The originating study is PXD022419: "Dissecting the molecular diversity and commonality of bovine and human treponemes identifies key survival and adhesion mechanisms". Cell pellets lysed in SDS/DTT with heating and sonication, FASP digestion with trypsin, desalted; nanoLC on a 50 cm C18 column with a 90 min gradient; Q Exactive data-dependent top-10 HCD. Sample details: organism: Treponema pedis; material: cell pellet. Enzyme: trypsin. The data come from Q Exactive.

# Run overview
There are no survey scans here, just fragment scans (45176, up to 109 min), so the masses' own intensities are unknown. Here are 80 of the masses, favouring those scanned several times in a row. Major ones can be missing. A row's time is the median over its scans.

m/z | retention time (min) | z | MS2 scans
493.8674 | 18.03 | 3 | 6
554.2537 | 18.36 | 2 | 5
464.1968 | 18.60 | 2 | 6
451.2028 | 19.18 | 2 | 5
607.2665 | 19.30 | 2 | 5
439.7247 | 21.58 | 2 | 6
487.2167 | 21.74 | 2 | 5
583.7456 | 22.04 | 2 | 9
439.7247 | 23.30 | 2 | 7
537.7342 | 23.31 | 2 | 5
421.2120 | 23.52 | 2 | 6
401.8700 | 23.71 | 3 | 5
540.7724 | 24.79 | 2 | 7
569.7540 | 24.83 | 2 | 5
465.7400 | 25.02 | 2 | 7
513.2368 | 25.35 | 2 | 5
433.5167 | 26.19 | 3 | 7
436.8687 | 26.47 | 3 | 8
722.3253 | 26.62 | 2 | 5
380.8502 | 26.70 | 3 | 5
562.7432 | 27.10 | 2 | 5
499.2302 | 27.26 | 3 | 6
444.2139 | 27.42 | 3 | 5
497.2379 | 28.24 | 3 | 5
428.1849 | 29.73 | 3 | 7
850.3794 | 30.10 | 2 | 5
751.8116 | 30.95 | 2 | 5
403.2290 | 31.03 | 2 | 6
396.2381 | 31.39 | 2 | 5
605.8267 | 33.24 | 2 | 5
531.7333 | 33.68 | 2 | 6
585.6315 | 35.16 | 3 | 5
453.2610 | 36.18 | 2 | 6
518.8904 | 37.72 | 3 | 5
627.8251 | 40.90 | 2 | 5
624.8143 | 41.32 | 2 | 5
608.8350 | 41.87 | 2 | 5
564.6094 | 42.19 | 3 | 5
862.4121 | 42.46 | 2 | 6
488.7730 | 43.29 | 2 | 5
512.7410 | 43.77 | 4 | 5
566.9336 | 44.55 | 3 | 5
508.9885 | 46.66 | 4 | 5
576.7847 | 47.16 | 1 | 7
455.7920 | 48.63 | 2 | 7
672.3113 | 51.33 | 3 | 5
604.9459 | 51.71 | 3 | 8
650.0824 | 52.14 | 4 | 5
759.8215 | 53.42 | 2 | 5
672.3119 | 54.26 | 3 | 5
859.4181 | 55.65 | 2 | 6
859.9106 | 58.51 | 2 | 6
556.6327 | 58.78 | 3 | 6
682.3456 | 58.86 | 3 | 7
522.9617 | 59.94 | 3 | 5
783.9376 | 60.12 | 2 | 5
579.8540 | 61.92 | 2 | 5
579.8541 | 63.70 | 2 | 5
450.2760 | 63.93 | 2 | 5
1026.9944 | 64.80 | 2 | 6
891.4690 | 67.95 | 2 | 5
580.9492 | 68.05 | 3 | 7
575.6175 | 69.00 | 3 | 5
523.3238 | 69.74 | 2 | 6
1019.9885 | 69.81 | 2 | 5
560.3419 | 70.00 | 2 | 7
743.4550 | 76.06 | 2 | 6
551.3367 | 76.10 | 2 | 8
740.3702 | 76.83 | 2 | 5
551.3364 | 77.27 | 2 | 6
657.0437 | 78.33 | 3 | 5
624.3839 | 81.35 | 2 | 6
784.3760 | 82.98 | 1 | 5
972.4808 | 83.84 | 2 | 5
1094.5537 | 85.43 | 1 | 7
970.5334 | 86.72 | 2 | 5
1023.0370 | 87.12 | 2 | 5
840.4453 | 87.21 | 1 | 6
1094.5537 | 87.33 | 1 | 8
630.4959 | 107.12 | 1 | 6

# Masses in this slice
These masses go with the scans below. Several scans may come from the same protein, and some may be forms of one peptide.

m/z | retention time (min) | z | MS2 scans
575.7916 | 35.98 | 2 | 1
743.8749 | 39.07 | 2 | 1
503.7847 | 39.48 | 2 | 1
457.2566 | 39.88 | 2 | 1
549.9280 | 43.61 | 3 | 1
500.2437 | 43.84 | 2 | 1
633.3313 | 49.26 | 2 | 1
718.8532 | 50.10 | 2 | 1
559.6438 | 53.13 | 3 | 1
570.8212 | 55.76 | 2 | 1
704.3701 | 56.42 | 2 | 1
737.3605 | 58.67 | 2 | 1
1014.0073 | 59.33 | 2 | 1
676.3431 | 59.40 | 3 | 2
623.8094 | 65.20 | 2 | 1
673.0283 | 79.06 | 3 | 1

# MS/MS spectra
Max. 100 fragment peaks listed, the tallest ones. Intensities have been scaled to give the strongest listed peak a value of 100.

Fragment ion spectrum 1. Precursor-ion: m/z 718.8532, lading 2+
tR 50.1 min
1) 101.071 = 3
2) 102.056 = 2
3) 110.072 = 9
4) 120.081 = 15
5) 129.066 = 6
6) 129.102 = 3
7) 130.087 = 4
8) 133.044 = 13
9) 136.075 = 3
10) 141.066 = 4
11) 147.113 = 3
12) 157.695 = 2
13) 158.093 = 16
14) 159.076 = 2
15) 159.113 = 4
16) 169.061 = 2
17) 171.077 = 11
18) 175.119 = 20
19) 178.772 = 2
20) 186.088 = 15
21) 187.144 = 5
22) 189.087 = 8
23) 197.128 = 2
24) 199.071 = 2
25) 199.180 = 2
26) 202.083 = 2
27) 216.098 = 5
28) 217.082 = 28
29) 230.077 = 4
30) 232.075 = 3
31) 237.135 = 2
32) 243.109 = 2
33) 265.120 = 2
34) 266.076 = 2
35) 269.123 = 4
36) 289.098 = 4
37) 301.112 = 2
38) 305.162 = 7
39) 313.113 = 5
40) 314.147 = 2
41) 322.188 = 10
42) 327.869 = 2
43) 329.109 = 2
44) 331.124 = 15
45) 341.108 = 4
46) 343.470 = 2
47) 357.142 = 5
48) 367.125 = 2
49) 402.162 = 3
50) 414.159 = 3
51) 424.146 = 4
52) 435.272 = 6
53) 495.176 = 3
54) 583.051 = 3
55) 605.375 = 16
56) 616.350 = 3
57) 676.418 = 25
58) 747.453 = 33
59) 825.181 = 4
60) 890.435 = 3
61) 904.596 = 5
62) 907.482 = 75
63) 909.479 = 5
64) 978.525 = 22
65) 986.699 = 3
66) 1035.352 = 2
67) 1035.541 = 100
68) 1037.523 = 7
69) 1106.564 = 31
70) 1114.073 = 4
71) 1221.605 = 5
Ions assigned: y1 +R (175.119) | y2 +F (322.188) | y3 +L (435.272) | y5 +GL (605.375) | y6 +A (676.418) | y7 +A (747.453) | y8 +C(cam) (907.482) | y9 +A (978.525) | y10 +G (1035.541) | b2 +TD (217.082) | b3 +N (331.124) | b4 +A (402.162) | y1-NH3 (158.093) | y2-NH3 (305.162) | b2-H2O (199.071) | b3-H2O (313.113) | a2 (189.087) | internal AG-CO (101.071) | internal AG (129.066) | internal NA (186.088) | internal DN-CO (202.083) | internal DN (230.077) | internal AC(cam) (232.075) | internal NAG (243.109) | internal GAC(cam) (289.098) | internal DNA (301.112) | internal NAGA (314.147) | F immonium (120.081) | C(cam) immonium (133.044)
Best match: TDNAGAC(cam)AAGLLFR (prob. 99%)
From: TPR domain-containing protein (TPE_2396, S5ZWS9, Treponema pedis)

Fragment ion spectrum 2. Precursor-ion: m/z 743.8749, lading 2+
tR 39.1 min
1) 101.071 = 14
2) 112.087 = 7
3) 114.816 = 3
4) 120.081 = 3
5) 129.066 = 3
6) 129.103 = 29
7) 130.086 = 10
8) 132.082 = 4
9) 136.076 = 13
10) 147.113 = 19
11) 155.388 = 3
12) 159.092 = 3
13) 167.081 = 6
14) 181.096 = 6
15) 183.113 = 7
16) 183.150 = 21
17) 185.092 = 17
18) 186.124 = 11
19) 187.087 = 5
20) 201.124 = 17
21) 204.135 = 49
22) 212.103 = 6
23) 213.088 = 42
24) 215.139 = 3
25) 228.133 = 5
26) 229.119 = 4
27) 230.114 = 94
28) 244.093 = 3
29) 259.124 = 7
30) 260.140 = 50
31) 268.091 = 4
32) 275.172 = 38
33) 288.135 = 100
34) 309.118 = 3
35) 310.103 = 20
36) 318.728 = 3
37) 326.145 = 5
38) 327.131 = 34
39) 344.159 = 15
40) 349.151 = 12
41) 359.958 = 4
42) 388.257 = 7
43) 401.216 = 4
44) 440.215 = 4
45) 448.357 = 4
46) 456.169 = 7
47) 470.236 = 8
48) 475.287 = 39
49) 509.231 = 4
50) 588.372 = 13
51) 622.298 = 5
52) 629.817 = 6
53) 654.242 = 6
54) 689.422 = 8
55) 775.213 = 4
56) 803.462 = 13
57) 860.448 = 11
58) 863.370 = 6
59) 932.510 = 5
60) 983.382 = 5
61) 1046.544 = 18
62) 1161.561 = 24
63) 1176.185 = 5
Ions assigned: y1 +K (147.113) | y2 +G (204.135) | y3 +A (275.172) | y4 +L (388.257) | y5 +S (475.287) | y6 +L (588.372) | y7 +T (689.422) | y8 +N (803.462) | y9 +E (932.510) | y10 +N (1046.544) | y11 +D (1161.561) | y12 2+ +P (629.817) | b2 +LD (229.119) | y1-H2O (129.103) | y1-NH3 (130.086) | y2-H2O (186.124) | a2 (201.124) | internal PDN (327.131)
Best match: LDPDNENTLSLAGK (prob. 99%)
From: TPR domain-containing protein (TPE_2396, S5ZWS9, Treponema pedis)

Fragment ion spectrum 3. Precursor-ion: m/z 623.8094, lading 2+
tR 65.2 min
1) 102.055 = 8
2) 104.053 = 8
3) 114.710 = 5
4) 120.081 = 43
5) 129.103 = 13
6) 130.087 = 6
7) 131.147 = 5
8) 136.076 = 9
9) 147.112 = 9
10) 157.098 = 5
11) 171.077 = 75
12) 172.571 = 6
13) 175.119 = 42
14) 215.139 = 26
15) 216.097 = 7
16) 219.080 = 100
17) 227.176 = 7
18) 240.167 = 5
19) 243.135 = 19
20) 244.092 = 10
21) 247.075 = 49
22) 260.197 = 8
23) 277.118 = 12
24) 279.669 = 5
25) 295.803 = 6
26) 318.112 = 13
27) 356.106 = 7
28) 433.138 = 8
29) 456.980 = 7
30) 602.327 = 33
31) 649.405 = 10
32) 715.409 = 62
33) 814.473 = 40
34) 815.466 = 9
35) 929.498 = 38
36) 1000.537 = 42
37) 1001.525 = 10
Ions assigned: y1 +R (175.119) | y5 (602.327) | y6 +I (715.409) | y7 +V (814.473) | y8 +D (929.498) | y9 +A (1000.537) | b2 +DM (247.075) | b3 +A (318.112) | b4 +D (433.138) | a2 (219.080) | internal LE-CO (215.139) | internal LE (243.135) | E immonium (102.055) | M immonium (104.053)
Best match: DMADVINALER (prob. 99%)
From: TPR domain-containing protein (TPE_2396, S5ZWS9, Treponema pedis)

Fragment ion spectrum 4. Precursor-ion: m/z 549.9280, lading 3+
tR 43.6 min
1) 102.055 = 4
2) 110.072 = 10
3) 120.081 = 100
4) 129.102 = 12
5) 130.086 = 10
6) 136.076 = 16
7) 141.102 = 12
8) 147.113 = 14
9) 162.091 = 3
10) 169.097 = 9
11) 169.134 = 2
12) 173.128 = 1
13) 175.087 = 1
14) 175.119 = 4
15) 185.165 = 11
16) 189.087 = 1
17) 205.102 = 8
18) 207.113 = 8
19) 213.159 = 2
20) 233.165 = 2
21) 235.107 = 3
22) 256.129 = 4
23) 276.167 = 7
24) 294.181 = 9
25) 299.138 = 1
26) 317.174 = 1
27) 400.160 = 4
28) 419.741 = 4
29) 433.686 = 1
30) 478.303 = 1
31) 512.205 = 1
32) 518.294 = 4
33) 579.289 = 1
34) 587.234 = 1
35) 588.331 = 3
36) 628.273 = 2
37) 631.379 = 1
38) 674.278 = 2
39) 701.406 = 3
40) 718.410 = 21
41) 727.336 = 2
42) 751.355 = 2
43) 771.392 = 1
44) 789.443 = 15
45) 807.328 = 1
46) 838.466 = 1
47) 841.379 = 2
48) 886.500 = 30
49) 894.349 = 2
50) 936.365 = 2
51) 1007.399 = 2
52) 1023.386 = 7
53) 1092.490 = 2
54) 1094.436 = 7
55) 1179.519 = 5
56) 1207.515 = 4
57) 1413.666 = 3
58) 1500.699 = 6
Ions assigned: y1 +K (147.113) | y2 +F (294.181) | y4 +AL (478.303) | y12 (1413.666) | y13 +S (1500.699) | b2 +FS (235.107) | y1-H2O (129.102) | y1-NH3 (130.086) | a2 (207.113) | E immonium (102.055) | F immonium (120.081) | Y immonium (136.076)
Best match: FSEERGDGYEALFK (prob. 90%)
From: TPR domain-containing protein (TPE_2396, S5ZWS9, Treponema pedis)
Probably mixed in: DFHIDVNIK/2 at m/z 550.79, with b3 (400.160) | y5 (588.331) | b5 (628.273) | b6 (727.336) | b7 (841.379)

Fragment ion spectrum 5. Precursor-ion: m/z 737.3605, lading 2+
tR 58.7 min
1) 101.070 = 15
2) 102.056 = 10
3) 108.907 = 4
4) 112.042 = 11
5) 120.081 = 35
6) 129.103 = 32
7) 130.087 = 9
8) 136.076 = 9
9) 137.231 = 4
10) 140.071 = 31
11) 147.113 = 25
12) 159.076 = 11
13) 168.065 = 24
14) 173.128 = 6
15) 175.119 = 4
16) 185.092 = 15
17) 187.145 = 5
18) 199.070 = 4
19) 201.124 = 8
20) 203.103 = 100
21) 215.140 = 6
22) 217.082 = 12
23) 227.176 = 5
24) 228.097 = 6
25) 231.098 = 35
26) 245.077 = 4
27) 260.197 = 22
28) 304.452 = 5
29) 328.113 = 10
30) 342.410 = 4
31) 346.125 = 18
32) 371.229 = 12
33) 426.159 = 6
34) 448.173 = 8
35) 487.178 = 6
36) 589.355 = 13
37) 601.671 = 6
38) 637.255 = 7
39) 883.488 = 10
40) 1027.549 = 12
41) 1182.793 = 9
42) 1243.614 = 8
Ions assigned: y1 +K (147.113) | y2 +L (260.197) | y5 +SLE (589.355) | y7 +FF (883.488) | y9 +GS (1027.549) | y11 +DT (1243.614) | b2 +TE (231.098) | b3 +D (346.125) | y1-H2O (129.103) | y1-NH3 (130.087) | y3-H2O (371.229) | b3-H2O (328.113) | a2 (203.103) | internal TG (159.076) | internal SL-CO (173.128) | internal DT-H2O (199.070) | internal SL (201.124) | internal DT (217.082) | internal ED (245.077) | E immonium (102.056) | F immonium (120.081)
Best match: TEDTGSFFSLELK (prob. 99%)
From: TPR domain-containing protein (TPE_2396, S5ZWS9, Treponema pedis)

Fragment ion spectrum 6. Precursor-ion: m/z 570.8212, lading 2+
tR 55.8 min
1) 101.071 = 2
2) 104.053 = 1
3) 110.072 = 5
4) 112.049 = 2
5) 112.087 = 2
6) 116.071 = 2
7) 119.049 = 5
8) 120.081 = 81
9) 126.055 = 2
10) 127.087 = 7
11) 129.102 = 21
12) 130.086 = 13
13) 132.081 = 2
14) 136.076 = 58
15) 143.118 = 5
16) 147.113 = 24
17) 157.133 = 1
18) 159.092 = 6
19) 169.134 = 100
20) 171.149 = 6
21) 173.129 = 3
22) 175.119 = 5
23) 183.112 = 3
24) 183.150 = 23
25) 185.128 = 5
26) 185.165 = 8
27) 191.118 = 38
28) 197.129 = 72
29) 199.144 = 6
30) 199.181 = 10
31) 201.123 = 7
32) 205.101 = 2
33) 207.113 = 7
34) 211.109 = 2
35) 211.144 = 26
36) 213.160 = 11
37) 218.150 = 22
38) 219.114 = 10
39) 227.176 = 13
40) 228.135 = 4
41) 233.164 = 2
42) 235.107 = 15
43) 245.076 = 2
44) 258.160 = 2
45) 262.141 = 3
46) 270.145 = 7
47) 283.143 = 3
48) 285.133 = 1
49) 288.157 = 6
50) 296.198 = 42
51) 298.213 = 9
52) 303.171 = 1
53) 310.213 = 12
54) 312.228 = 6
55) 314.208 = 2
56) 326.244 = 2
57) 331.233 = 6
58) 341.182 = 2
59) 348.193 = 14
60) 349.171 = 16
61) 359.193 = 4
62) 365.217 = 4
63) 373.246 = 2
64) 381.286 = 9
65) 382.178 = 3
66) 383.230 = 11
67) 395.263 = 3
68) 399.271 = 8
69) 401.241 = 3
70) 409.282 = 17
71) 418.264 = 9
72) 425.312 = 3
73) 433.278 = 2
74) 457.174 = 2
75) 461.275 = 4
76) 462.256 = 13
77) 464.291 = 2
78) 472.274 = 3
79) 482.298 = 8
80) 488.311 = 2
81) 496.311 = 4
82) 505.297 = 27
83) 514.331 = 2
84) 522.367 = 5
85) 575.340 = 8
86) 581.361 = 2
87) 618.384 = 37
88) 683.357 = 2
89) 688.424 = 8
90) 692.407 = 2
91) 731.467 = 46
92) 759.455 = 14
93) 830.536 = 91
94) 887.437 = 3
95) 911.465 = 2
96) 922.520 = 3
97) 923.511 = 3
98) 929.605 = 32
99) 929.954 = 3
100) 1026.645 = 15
Ions assigned: y1 +K (147.113) | y2 +D (262.141) | y3 +S (349.171) | y4 +I (462.256) | y5 +L (575.340) | y6 +L (688.424) | y7 +A (759.455) | y8 +Y (922.520) | b2 +AF (219.114) | b3 +Y (382.178) | y1-H2O (129.102) | y1-NH3 (130.086) | a2 (191.118) | internal LIS-H2O (296.198) | internal ALL (298.213) | internal LIS (314.208) | internal YAL (348.193) | internal YALL (461.275) | F immonium (120.081) | Y immonium (136.076)
Best match: AFYALLISDK (prob. 99%)
From: TPR domain-containing protein (TPE_2396, S5ZWS9, Treponema pedis)
Probably mixed in: IPVVILSSIAK/2 at m/z 570.37, with b2 (211.144) | y2 (218.150) | b3 (310.213) | y3 (331.233) | b4 (409.282) | y4 (418.264) | y5 (505.297) | b5 (522.367) | y6 (618.384) | y7 (731.467) | y8 (830.536) | y9 (929.605)

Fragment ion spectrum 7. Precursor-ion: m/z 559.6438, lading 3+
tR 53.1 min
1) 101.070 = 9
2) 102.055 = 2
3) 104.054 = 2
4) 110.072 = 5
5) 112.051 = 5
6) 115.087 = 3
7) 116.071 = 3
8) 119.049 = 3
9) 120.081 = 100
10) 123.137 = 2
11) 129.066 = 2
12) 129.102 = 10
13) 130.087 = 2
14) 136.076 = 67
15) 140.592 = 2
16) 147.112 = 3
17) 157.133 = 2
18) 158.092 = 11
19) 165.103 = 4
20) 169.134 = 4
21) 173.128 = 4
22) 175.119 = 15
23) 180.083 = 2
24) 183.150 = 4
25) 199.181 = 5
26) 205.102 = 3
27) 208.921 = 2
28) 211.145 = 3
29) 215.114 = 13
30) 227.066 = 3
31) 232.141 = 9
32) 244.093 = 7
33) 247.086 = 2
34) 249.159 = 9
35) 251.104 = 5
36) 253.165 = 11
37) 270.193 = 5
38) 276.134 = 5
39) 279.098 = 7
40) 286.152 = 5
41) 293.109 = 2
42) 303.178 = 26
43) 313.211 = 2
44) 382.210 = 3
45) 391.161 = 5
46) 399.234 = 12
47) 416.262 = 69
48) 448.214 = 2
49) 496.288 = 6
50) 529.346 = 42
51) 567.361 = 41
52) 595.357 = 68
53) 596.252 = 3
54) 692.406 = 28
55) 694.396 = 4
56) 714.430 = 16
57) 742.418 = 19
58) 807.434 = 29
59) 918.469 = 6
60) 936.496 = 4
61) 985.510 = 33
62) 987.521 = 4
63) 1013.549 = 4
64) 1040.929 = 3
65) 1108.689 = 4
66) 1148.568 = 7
Ions assigned: y1 +R (175.119) | y2 +G (232.141) | y3 +A (303.178) | y4 +L (416.262) | y5 +I (529.346) | y6 +Y (692.406) | y7 +D (807.434) | b2 +LR (270.193) | b3 +E (399.234) | b4 +P (496.288) | b5 +V (595.357) | b6 +F (742.418) | b8 +QD (985.510) | b9 +Y (1148.568) | y1-NH3 (158.092) | y2-NH3 (215.114) | y3-NH3 (286.152) | y8-NH3 (918.469) | b2-NH3 (253.165) | b3-NH3 (382.210) | a5 (567.361) | a6 (714.430) | internal AG (129.066) | internal QD (244.093) | internal DY-CO (251.104) | internal FQ (276.134) | internal DY (279.098) | internal FQD (391.161) | Q immonium (101.070) | E immonium (102.055) | F immonium (120.081) | Y immonium (136.076)
Best match: LREPVFQDYILAGR (prob. 99%)
From: TPR domain-containing protein (TPE_2396, S5ZWS9, Treponema pedis)

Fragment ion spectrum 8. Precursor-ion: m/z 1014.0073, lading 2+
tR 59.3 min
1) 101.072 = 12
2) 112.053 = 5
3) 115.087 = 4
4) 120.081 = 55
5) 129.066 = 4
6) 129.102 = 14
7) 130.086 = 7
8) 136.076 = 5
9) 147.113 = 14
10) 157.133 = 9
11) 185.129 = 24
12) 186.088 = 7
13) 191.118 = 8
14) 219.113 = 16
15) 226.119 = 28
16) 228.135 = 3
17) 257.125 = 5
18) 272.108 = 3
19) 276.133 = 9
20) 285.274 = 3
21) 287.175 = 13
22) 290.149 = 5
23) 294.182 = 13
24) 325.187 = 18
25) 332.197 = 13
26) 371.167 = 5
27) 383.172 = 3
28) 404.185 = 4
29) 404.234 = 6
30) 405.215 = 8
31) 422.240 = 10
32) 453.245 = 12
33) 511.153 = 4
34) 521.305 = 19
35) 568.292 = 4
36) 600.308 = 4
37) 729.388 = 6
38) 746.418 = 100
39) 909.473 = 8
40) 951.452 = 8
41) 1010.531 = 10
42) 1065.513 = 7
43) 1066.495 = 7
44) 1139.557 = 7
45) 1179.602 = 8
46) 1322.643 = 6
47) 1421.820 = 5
Ions assigned: y1 +K (147.113) | y2 +F (294.182) | y3 +Q (422.240) | y4 +V (521.305) | y6 +PQ (746.418) | y7 +Y (909.473) | y8 +T (1010.531) | b2 +IA (185.129) | b3 +F (332.197) | y1-H2O (129.102) | y1-NH3 (130.086) | y3-NH3 (405.215) | y6-NH3 (729.388) | a2 (157.133) | internal AG (129.066) | internal GQ (186.088) | internal AF-CO (191.118) | internal AF (219.113) | internal PQ (226.119) | internal QV (228.135) | internal AGQ (257.125) | internal QF (276.133) | internal AFA (290.149) | internal PQV (325.187) | internal AGQN (371.167) | internal PQVQ (453.245) | Q immonium (101.072) | F immonium (120.081) | Y immonium (136.076)
Best match: IAFAGQNWETYPQVQFK (prob. 99%)
From: TPR domain-containing protein (TPE_2396, S5ZWS9, Treponema pedis)

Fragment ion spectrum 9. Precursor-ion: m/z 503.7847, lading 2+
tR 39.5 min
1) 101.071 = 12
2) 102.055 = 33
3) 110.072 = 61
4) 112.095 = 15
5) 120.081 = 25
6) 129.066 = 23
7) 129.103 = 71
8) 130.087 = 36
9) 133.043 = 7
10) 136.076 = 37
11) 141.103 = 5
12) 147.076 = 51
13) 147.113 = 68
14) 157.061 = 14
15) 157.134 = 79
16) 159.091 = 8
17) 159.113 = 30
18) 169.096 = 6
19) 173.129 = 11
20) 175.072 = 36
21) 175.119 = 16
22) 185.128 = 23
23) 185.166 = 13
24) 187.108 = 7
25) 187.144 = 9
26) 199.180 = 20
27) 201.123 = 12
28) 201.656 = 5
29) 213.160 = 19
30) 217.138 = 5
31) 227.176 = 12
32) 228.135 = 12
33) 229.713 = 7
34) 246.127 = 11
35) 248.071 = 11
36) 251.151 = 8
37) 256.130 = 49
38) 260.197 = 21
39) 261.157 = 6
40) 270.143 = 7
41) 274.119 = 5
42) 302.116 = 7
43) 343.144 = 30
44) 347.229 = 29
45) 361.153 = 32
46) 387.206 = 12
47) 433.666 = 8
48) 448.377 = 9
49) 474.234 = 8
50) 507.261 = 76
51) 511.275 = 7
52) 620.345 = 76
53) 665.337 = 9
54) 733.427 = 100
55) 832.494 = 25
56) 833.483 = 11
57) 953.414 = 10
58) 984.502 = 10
Ions assigned: y1 +K (147.113) | y2 +L (260.197) | y3 +S (347.229) | y4 +C(cam) (507.261) | y5 +L (620.345) | y6 +L (733.427) | y7 +V (832.494) | b2 +SS (175.072) | y1-H2O (129.103) | y1-NH3 (130.087) | b2-H2O (157.061) | b3-H2O (256.130) | a2 (147.076) | internal SV-CO (159.113) | internal SV-H2O (169.096) | internal SL-CO (173.129) | internal VL-CO (185.166) | internal SV (187.108) | internal LL-CO (199.180) | internal SL (201.123) | internal VL (213.160) | internal LL (227.176) | internal C(cam)S (248.071) | internal LC(cam)S-H2O (343.144) | internal LC(cam)S (361.153) | internal LLC(cam) (387.206) | C(cam) immonium (133.043)
Best match: SSVLLC(cam)SLK (prob. 99%)
From: TPR domain-containing protein (TPE_2396, S5ZWS9, Treponema pedis)

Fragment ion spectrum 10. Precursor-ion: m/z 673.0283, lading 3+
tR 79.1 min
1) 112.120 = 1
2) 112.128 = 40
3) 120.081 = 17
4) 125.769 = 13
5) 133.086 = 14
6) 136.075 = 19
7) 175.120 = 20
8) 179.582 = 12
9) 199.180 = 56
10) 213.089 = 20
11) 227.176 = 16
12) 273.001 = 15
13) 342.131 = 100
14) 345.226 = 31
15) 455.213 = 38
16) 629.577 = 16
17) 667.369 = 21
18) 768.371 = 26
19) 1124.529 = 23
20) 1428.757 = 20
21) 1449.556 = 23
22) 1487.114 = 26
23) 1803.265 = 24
Ions assigned: y1 +R (175.120) | y3 +AV (345.226) | y6 +YME (768.371) | y9 +LEN (1124.529) | b2 +IL (227.176) | a2 (199.180) | internal PDE (342.131) | internal LPDE (455.213) | internal PDEIVI (667.369) | Y immonium (136.075)
Best match: ILPDEIVILENYMEAVR (prob. 90%)
From: TPR domain-containing protein (TPE_2396, S5ZWS9, Treponema pedis)

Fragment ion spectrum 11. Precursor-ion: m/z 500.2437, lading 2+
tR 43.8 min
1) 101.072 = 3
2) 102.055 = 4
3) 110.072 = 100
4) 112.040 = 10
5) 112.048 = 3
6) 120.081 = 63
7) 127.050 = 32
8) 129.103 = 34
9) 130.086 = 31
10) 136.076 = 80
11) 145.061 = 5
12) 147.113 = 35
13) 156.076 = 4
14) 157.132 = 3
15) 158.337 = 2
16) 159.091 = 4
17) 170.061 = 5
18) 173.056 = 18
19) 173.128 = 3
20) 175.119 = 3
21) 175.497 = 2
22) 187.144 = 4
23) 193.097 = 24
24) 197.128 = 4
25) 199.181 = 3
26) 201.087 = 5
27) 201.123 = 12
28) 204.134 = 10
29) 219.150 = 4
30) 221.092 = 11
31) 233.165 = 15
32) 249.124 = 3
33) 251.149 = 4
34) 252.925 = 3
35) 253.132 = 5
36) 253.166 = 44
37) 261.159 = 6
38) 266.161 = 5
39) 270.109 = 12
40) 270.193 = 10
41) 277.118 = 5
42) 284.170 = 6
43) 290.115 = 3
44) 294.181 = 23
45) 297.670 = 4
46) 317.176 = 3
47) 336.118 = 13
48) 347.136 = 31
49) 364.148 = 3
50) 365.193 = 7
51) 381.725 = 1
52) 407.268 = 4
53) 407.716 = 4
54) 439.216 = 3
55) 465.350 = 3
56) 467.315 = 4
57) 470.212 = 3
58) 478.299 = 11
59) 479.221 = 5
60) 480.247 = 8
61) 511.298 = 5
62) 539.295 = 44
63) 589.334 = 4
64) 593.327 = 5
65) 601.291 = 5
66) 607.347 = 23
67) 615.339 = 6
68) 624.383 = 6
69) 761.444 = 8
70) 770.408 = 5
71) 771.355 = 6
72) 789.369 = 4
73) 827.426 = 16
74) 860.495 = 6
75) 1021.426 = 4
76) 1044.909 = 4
Relative to scan 4, the neutral mass is about 648.29 Da lighter. Shared peaks include scan 4's y1, y2 and y4.
Ions assigned: y1 +K (147.113) | y2 +F (294.181) | y3 +L (407.268) | y4 +A (478.299) | y5 +E (607.347) | y6 +Y (770.408) | y7 +G (827.426) | b2 +GD (173.056) | y1-H2O (129.103) | y1-NH3 (130.086) | y5-H2O (589.334) | a2 (145.061) | internal DGY (336.118) | internal YEA (364.148) | E immonium (102.055) | F immonium (120.081) | Y immonium (136.076)
Best match: GDGYEALFK (prob. 99%)
From: TPR domain-containing protein (TPE_2396, S5ZWS9, Treponema pedis)
Probably mixed in: RSELDSTLIFEGK/3 at m/z 498.93, with y2 (204.134) | y4 (480.247) | y5 (593.327) | b5 (601.291) | b7 (789.369)

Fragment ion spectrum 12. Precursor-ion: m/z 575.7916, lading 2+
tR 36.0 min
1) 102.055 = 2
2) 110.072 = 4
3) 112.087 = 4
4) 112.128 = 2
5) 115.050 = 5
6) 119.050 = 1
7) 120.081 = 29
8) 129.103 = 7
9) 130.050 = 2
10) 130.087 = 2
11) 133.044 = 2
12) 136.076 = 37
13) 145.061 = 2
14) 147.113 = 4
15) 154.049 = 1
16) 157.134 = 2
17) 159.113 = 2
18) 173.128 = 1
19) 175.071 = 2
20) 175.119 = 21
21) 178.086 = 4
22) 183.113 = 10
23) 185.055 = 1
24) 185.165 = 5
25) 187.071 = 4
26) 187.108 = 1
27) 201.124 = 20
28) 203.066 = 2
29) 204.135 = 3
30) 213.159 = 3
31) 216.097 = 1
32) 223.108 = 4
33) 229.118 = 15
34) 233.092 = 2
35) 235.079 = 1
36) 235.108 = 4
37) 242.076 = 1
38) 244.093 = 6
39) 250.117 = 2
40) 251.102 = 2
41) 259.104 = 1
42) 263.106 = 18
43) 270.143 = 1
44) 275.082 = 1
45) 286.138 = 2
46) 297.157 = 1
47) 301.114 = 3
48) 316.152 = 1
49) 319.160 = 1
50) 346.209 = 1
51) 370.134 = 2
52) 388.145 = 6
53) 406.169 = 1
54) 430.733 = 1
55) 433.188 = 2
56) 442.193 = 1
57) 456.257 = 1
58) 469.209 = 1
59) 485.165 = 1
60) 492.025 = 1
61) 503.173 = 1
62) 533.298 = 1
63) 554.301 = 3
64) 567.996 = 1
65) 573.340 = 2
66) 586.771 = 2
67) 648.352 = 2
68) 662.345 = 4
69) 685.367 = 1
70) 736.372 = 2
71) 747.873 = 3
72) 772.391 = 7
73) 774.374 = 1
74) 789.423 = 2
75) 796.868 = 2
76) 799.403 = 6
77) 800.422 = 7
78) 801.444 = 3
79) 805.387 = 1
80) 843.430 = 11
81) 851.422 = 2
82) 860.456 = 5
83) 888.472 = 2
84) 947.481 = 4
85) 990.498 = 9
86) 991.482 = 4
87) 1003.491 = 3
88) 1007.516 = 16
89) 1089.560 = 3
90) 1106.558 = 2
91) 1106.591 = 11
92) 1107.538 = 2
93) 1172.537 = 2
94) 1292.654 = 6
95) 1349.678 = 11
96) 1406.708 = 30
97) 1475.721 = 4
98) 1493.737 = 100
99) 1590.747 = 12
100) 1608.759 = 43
Ions assigned: y1 +K (147.113) | y2 +G (204.135) | y4 +AA (346.209) | y6 +VQ (573.340) | y8 +DI (801.444) | y9 +S (888.472) | y10 +D (1003.491) | b2 +FD (263.106) | b7 (805.387) | y1-H2O (129.103) | y1-NH3 (130.087) | y2-NH3 (187.108) | a2 (235.108) | F immonium (120.081)
Best match: FDSDIVQAAGK (prob. 90%)
From: TPR domain-containing protein (TPE_2396, S5ZWS9, Treponema pedis)
Probably mixed in: IDSGGGEVFASEEIRR/3 at m/z 574.62, with y1 (175.119) | b2 (229.118) | b3 (316.152) | y6 (789.423) | y7 (860.456) | y9 (1106.591) | y11 (1292.654) | y12 (1349.678) | y13 (1406.708) | y14 (1493.737) | y15 (1608.759)

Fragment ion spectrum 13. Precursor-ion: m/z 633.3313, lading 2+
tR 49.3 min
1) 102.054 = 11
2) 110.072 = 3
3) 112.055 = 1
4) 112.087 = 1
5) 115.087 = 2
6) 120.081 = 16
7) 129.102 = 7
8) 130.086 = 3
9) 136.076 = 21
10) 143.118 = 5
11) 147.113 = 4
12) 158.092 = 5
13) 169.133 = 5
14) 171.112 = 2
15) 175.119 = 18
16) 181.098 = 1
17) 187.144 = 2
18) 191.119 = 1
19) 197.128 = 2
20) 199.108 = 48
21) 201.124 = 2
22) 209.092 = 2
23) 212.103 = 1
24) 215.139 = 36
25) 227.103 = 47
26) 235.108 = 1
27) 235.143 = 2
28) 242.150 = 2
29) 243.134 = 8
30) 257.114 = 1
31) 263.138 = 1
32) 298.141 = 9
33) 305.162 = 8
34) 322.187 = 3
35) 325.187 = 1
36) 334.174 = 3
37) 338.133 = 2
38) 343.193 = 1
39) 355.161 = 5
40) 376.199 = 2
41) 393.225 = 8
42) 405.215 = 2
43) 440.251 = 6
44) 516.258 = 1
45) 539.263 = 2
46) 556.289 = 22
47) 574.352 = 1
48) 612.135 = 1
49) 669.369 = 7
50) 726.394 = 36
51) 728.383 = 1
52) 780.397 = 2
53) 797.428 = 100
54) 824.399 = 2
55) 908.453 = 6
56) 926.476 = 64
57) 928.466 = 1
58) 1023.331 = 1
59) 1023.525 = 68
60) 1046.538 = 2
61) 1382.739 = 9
Ions assigned: y1 +R (175.119) | y2 +F (322.187) | y3 +A (393.225) | y4 +Y (556.289) | y5 +L (669.369) | y6 +G (726.394) | y7 +A (797.428) | y8 +E (926.476) | y9 +P (1023.525) | b2 +LE (243.134) | y1-NH3 (158.092) | y2-NH3 (305.162) | y3-NH3 (376.199) | y4-NH3 (539.263) | y7-NH3 (780.397) | a2 (215.139) | internal GL-CO (143.118) | internal GL (171.112) | internal EP-CO (199.108) | internal EP-H2O (209.092) | internal EP (227.103) | internal YA (235.108) | internal AGL (242.150) | internal PEA (298.141) | internal GLY (334.174) | internal PEAG (355.161) | internal AGLY (405.215) | E immonium (102.054) | R-NH3 immonium (112.087) | F immonium (120.081) | Y immonium (136.076)
Best match: LEPEAGLYAFR (prob. 99%)
From: TPR domain-containing protein (TPE_2396, S5ZWS9, Treponema pedis)

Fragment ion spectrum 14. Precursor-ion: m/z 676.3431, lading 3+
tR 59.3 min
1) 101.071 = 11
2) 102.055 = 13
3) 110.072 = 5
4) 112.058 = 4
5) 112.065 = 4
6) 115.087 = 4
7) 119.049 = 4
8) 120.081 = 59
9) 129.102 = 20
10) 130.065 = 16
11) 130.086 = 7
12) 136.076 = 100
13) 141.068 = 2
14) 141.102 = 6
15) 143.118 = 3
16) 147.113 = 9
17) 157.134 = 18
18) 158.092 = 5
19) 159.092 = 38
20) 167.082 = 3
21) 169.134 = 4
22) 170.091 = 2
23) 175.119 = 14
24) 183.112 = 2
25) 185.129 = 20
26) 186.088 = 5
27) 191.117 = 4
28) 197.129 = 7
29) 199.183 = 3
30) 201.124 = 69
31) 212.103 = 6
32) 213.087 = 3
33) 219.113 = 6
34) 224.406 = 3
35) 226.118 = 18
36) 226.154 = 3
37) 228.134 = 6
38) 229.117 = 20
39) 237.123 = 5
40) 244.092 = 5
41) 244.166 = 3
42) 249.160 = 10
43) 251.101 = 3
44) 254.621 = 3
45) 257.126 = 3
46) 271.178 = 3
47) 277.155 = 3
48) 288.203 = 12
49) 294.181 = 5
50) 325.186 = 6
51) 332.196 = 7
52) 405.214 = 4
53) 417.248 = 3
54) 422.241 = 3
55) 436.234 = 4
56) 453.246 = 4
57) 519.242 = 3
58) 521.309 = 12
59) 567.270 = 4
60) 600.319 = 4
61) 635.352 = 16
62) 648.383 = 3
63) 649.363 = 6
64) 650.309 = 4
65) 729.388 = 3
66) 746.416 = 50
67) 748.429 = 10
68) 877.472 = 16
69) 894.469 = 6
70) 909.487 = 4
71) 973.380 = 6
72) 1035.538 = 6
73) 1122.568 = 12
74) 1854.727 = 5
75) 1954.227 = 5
Same neutral mass as scan 8, at another charge and at about the same time. Recurring here: that scan's b2, b3, y1, y2, y3, y4, y6 and y7.
Ions assigned: y1 +K (147.113) | y2 +F (294.181) | y3 +Q (422.241) | y4 +V (521.309) | y5 +Q (649.363) | y5 2+ (325.186) | y6 +P (746.416) | y7 +Y (909.487) | b2 +IA (185.129) | b3 +F (332.196) | y1-H2O (129.102) | y1-NH3 (130.086) | y2-NH3 (277.155) | y3-NH3 (405.214) | y6-NH3 (729.388) | a2 (157.134) | internal GQ-CO (158.092) | internal GQ (186.088) | internal AF-CO (191.117) | internal AF (219.113) | internal PQ (226.118) | internal QV (228.134) | internal AGQ (257.126) | internal PQVQ (453.246) | Q immonium (101.071) | E immonium (102.055) | F immonium (120.081) | Y immonium (136.076) | W immonium (159.092)
Best match: IAFAGQNWETYPQVQFK (prob. 99%)
From: TPR domain-containing protein (TPE_2396, S5ZWS9, Treponema pedis)

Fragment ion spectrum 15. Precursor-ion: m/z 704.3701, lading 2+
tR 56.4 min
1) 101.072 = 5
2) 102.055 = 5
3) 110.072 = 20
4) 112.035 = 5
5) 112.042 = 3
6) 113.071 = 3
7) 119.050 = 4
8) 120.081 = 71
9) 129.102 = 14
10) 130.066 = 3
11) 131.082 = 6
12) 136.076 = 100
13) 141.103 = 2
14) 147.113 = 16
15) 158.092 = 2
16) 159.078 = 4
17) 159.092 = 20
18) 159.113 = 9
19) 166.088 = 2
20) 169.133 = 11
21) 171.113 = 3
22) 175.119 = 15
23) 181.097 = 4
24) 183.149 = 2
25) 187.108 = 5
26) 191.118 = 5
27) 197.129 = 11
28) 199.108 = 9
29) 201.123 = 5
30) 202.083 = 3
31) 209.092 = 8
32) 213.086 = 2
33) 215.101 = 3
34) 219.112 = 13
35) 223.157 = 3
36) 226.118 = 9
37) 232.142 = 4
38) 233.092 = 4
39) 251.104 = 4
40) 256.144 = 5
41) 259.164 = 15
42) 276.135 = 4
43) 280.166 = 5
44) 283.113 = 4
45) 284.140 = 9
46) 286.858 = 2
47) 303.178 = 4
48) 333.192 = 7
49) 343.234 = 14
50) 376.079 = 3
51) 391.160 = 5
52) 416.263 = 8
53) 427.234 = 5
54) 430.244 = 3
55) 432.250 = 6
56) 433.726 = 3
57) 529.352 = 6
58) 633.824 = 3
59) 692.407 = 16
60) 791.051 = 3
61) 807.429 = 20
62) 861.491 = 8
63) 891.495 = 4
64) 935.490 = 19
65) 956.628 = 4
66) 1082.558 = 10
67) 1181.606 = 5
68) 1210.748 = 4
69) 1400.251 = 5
Relative to scan 7, the neutral mass is about 269.18 Da lighter. Recurring here: that scan's y1, y2, y3, y4, y5, y6 and y7.
Ions assigned: y1 +R (175.119) | y2 +G (232.142) | y3 +A (303.178) | y4 +L (416.263) | y5 +I (529.352) | y6 +Y (692.407) | y7 +D (807.429) | y8 +Q (935.490) | y9 +F (1082.558) | y1-NH3 (158.092) | b2-H2O (209.092) | a1 (102.055) | a2 (199.108) | internal PV-CO (169.133) | internal PV (197.129) | internal FQ (276.135) | internal FQD (391.160) | Q immonium (101.072) | F immonium (120.081) | Y immonium (136.076)
Best match: EPVFQDYILAGR (prob. 99%)
From: TPR domain-containing protein (TPE_2396, S5ZWS9, Treponema pedis)

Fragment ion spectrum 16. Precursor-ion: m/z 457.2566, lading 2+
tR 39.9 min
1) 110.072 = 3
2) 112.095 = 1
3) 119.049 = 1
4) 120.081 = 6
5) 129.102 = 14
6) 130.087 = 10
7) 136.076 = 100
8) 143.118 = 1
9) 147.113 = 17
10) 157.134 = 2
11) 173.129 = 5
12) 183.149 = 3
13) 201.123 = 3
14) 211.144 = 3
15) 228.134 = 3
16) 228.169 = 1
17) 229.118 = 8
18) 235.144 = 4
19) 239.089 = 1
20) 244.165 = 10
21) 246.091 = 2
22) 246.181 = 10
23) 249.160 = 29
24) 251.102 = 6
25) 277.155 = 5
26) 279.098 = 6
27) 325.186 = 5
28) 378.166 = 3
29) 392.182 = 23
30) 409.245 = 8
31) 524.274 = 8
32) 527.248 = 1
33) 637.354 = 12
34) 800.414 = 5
Ions assigned: y1 +K (147.113) | y2 +V (246.181) | y3 +Y (409.245) | y4 +D (524.274) | y5 +I (637.354) | y6 +Y (800.414) | b2 +LY (277.155) | y1-H2O (129.102) | y1-NH3 (130.087) | y2-H2O (228.169) | a2 (249.160) | internal ID-CO (201.123) | internal ID (229.118) | internal DY-CO (251.102) | internal DY (279.098) | internal DYV (378.166) | internal YID (392.182) | Y immonium (136.076)
Best match: LYIDYVK (prob. 99%)
From: TPR domain-containing protein (TPE_2396, S5ZWS9, Treponema pedis)

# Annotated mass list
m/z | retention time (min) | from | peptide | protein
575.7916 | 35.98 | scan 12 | FDSDIVQAAGK | TPR domain-containing protein (S5ZWS9)
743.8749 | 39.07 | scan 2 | LDPDNENTLSLAGK | TPR domain-containing protein (S5ZWS9)
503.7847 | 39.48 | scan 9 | SSVLLC(cam)SLK | TPR domain-containing protein (S5ZWS9)
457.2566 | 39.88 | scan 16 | LYIDYVK | TPR domain-containing protein (S5ZWS9)
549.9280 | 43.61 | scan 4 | FSEERGDGYEALFK | TPR domain-containing protein (S5ZWS9)
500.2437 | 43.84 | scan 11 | GDGYEALFK | TPR domain-containing protein (S5ZWS9)
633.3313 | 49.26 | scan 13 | LEPEAGLYAFR | TPR domain-containing protein (S5ZWS9)
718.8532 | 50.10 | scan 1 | TDNAGAC(cam)AAGLLFR | TPR domain-containing protein (S5ZWS9)
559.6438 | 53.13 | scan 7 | LREPVFQDYILAGR | TPR domain-containing protein (S5ZWS9)
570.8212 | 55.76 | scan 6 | AFYALLISDK | TPR domain-containing protein (S5ZWS9)
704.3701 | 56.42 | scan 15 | EPVFQDYILAGR | TPR domain-containing protein (S5ZWS9)
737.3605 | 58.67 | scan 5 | TEDTGSFFSLELK | TPR domain-containing protein (S5ZWS9)
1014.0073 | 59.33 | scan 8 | IAFAGQNWETYPQVQFK | TPR domain-containing protein (S5ZWS9)
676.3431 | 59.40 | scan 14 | IAFAGQNWETYPQVQFK | TPR domain-containing protein (S5ZWS9)
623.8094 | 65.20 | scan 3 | DMADVINALER | TPR domain-containing protein (S5ZWS9)
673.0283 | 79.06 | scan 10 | ILPDEIVILENYMEAVR | TPR domain-containing protein (S5ZWS9)

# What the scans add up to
- Scans 1, 2, 3, 4, 5, 6, 7, 8, 9, 10, 11, 12, 13, 14, 15 and 16: 15 peptides of TPR domain-containing protein (TPE_2396, S5ZWS9, Treponema pedis). These scans cover residues 6-12, 49-75, 118-131, 137-146, 200-227, 284-297, 356-364, 430-454, 516-526 and 582-598 of its 745 residues.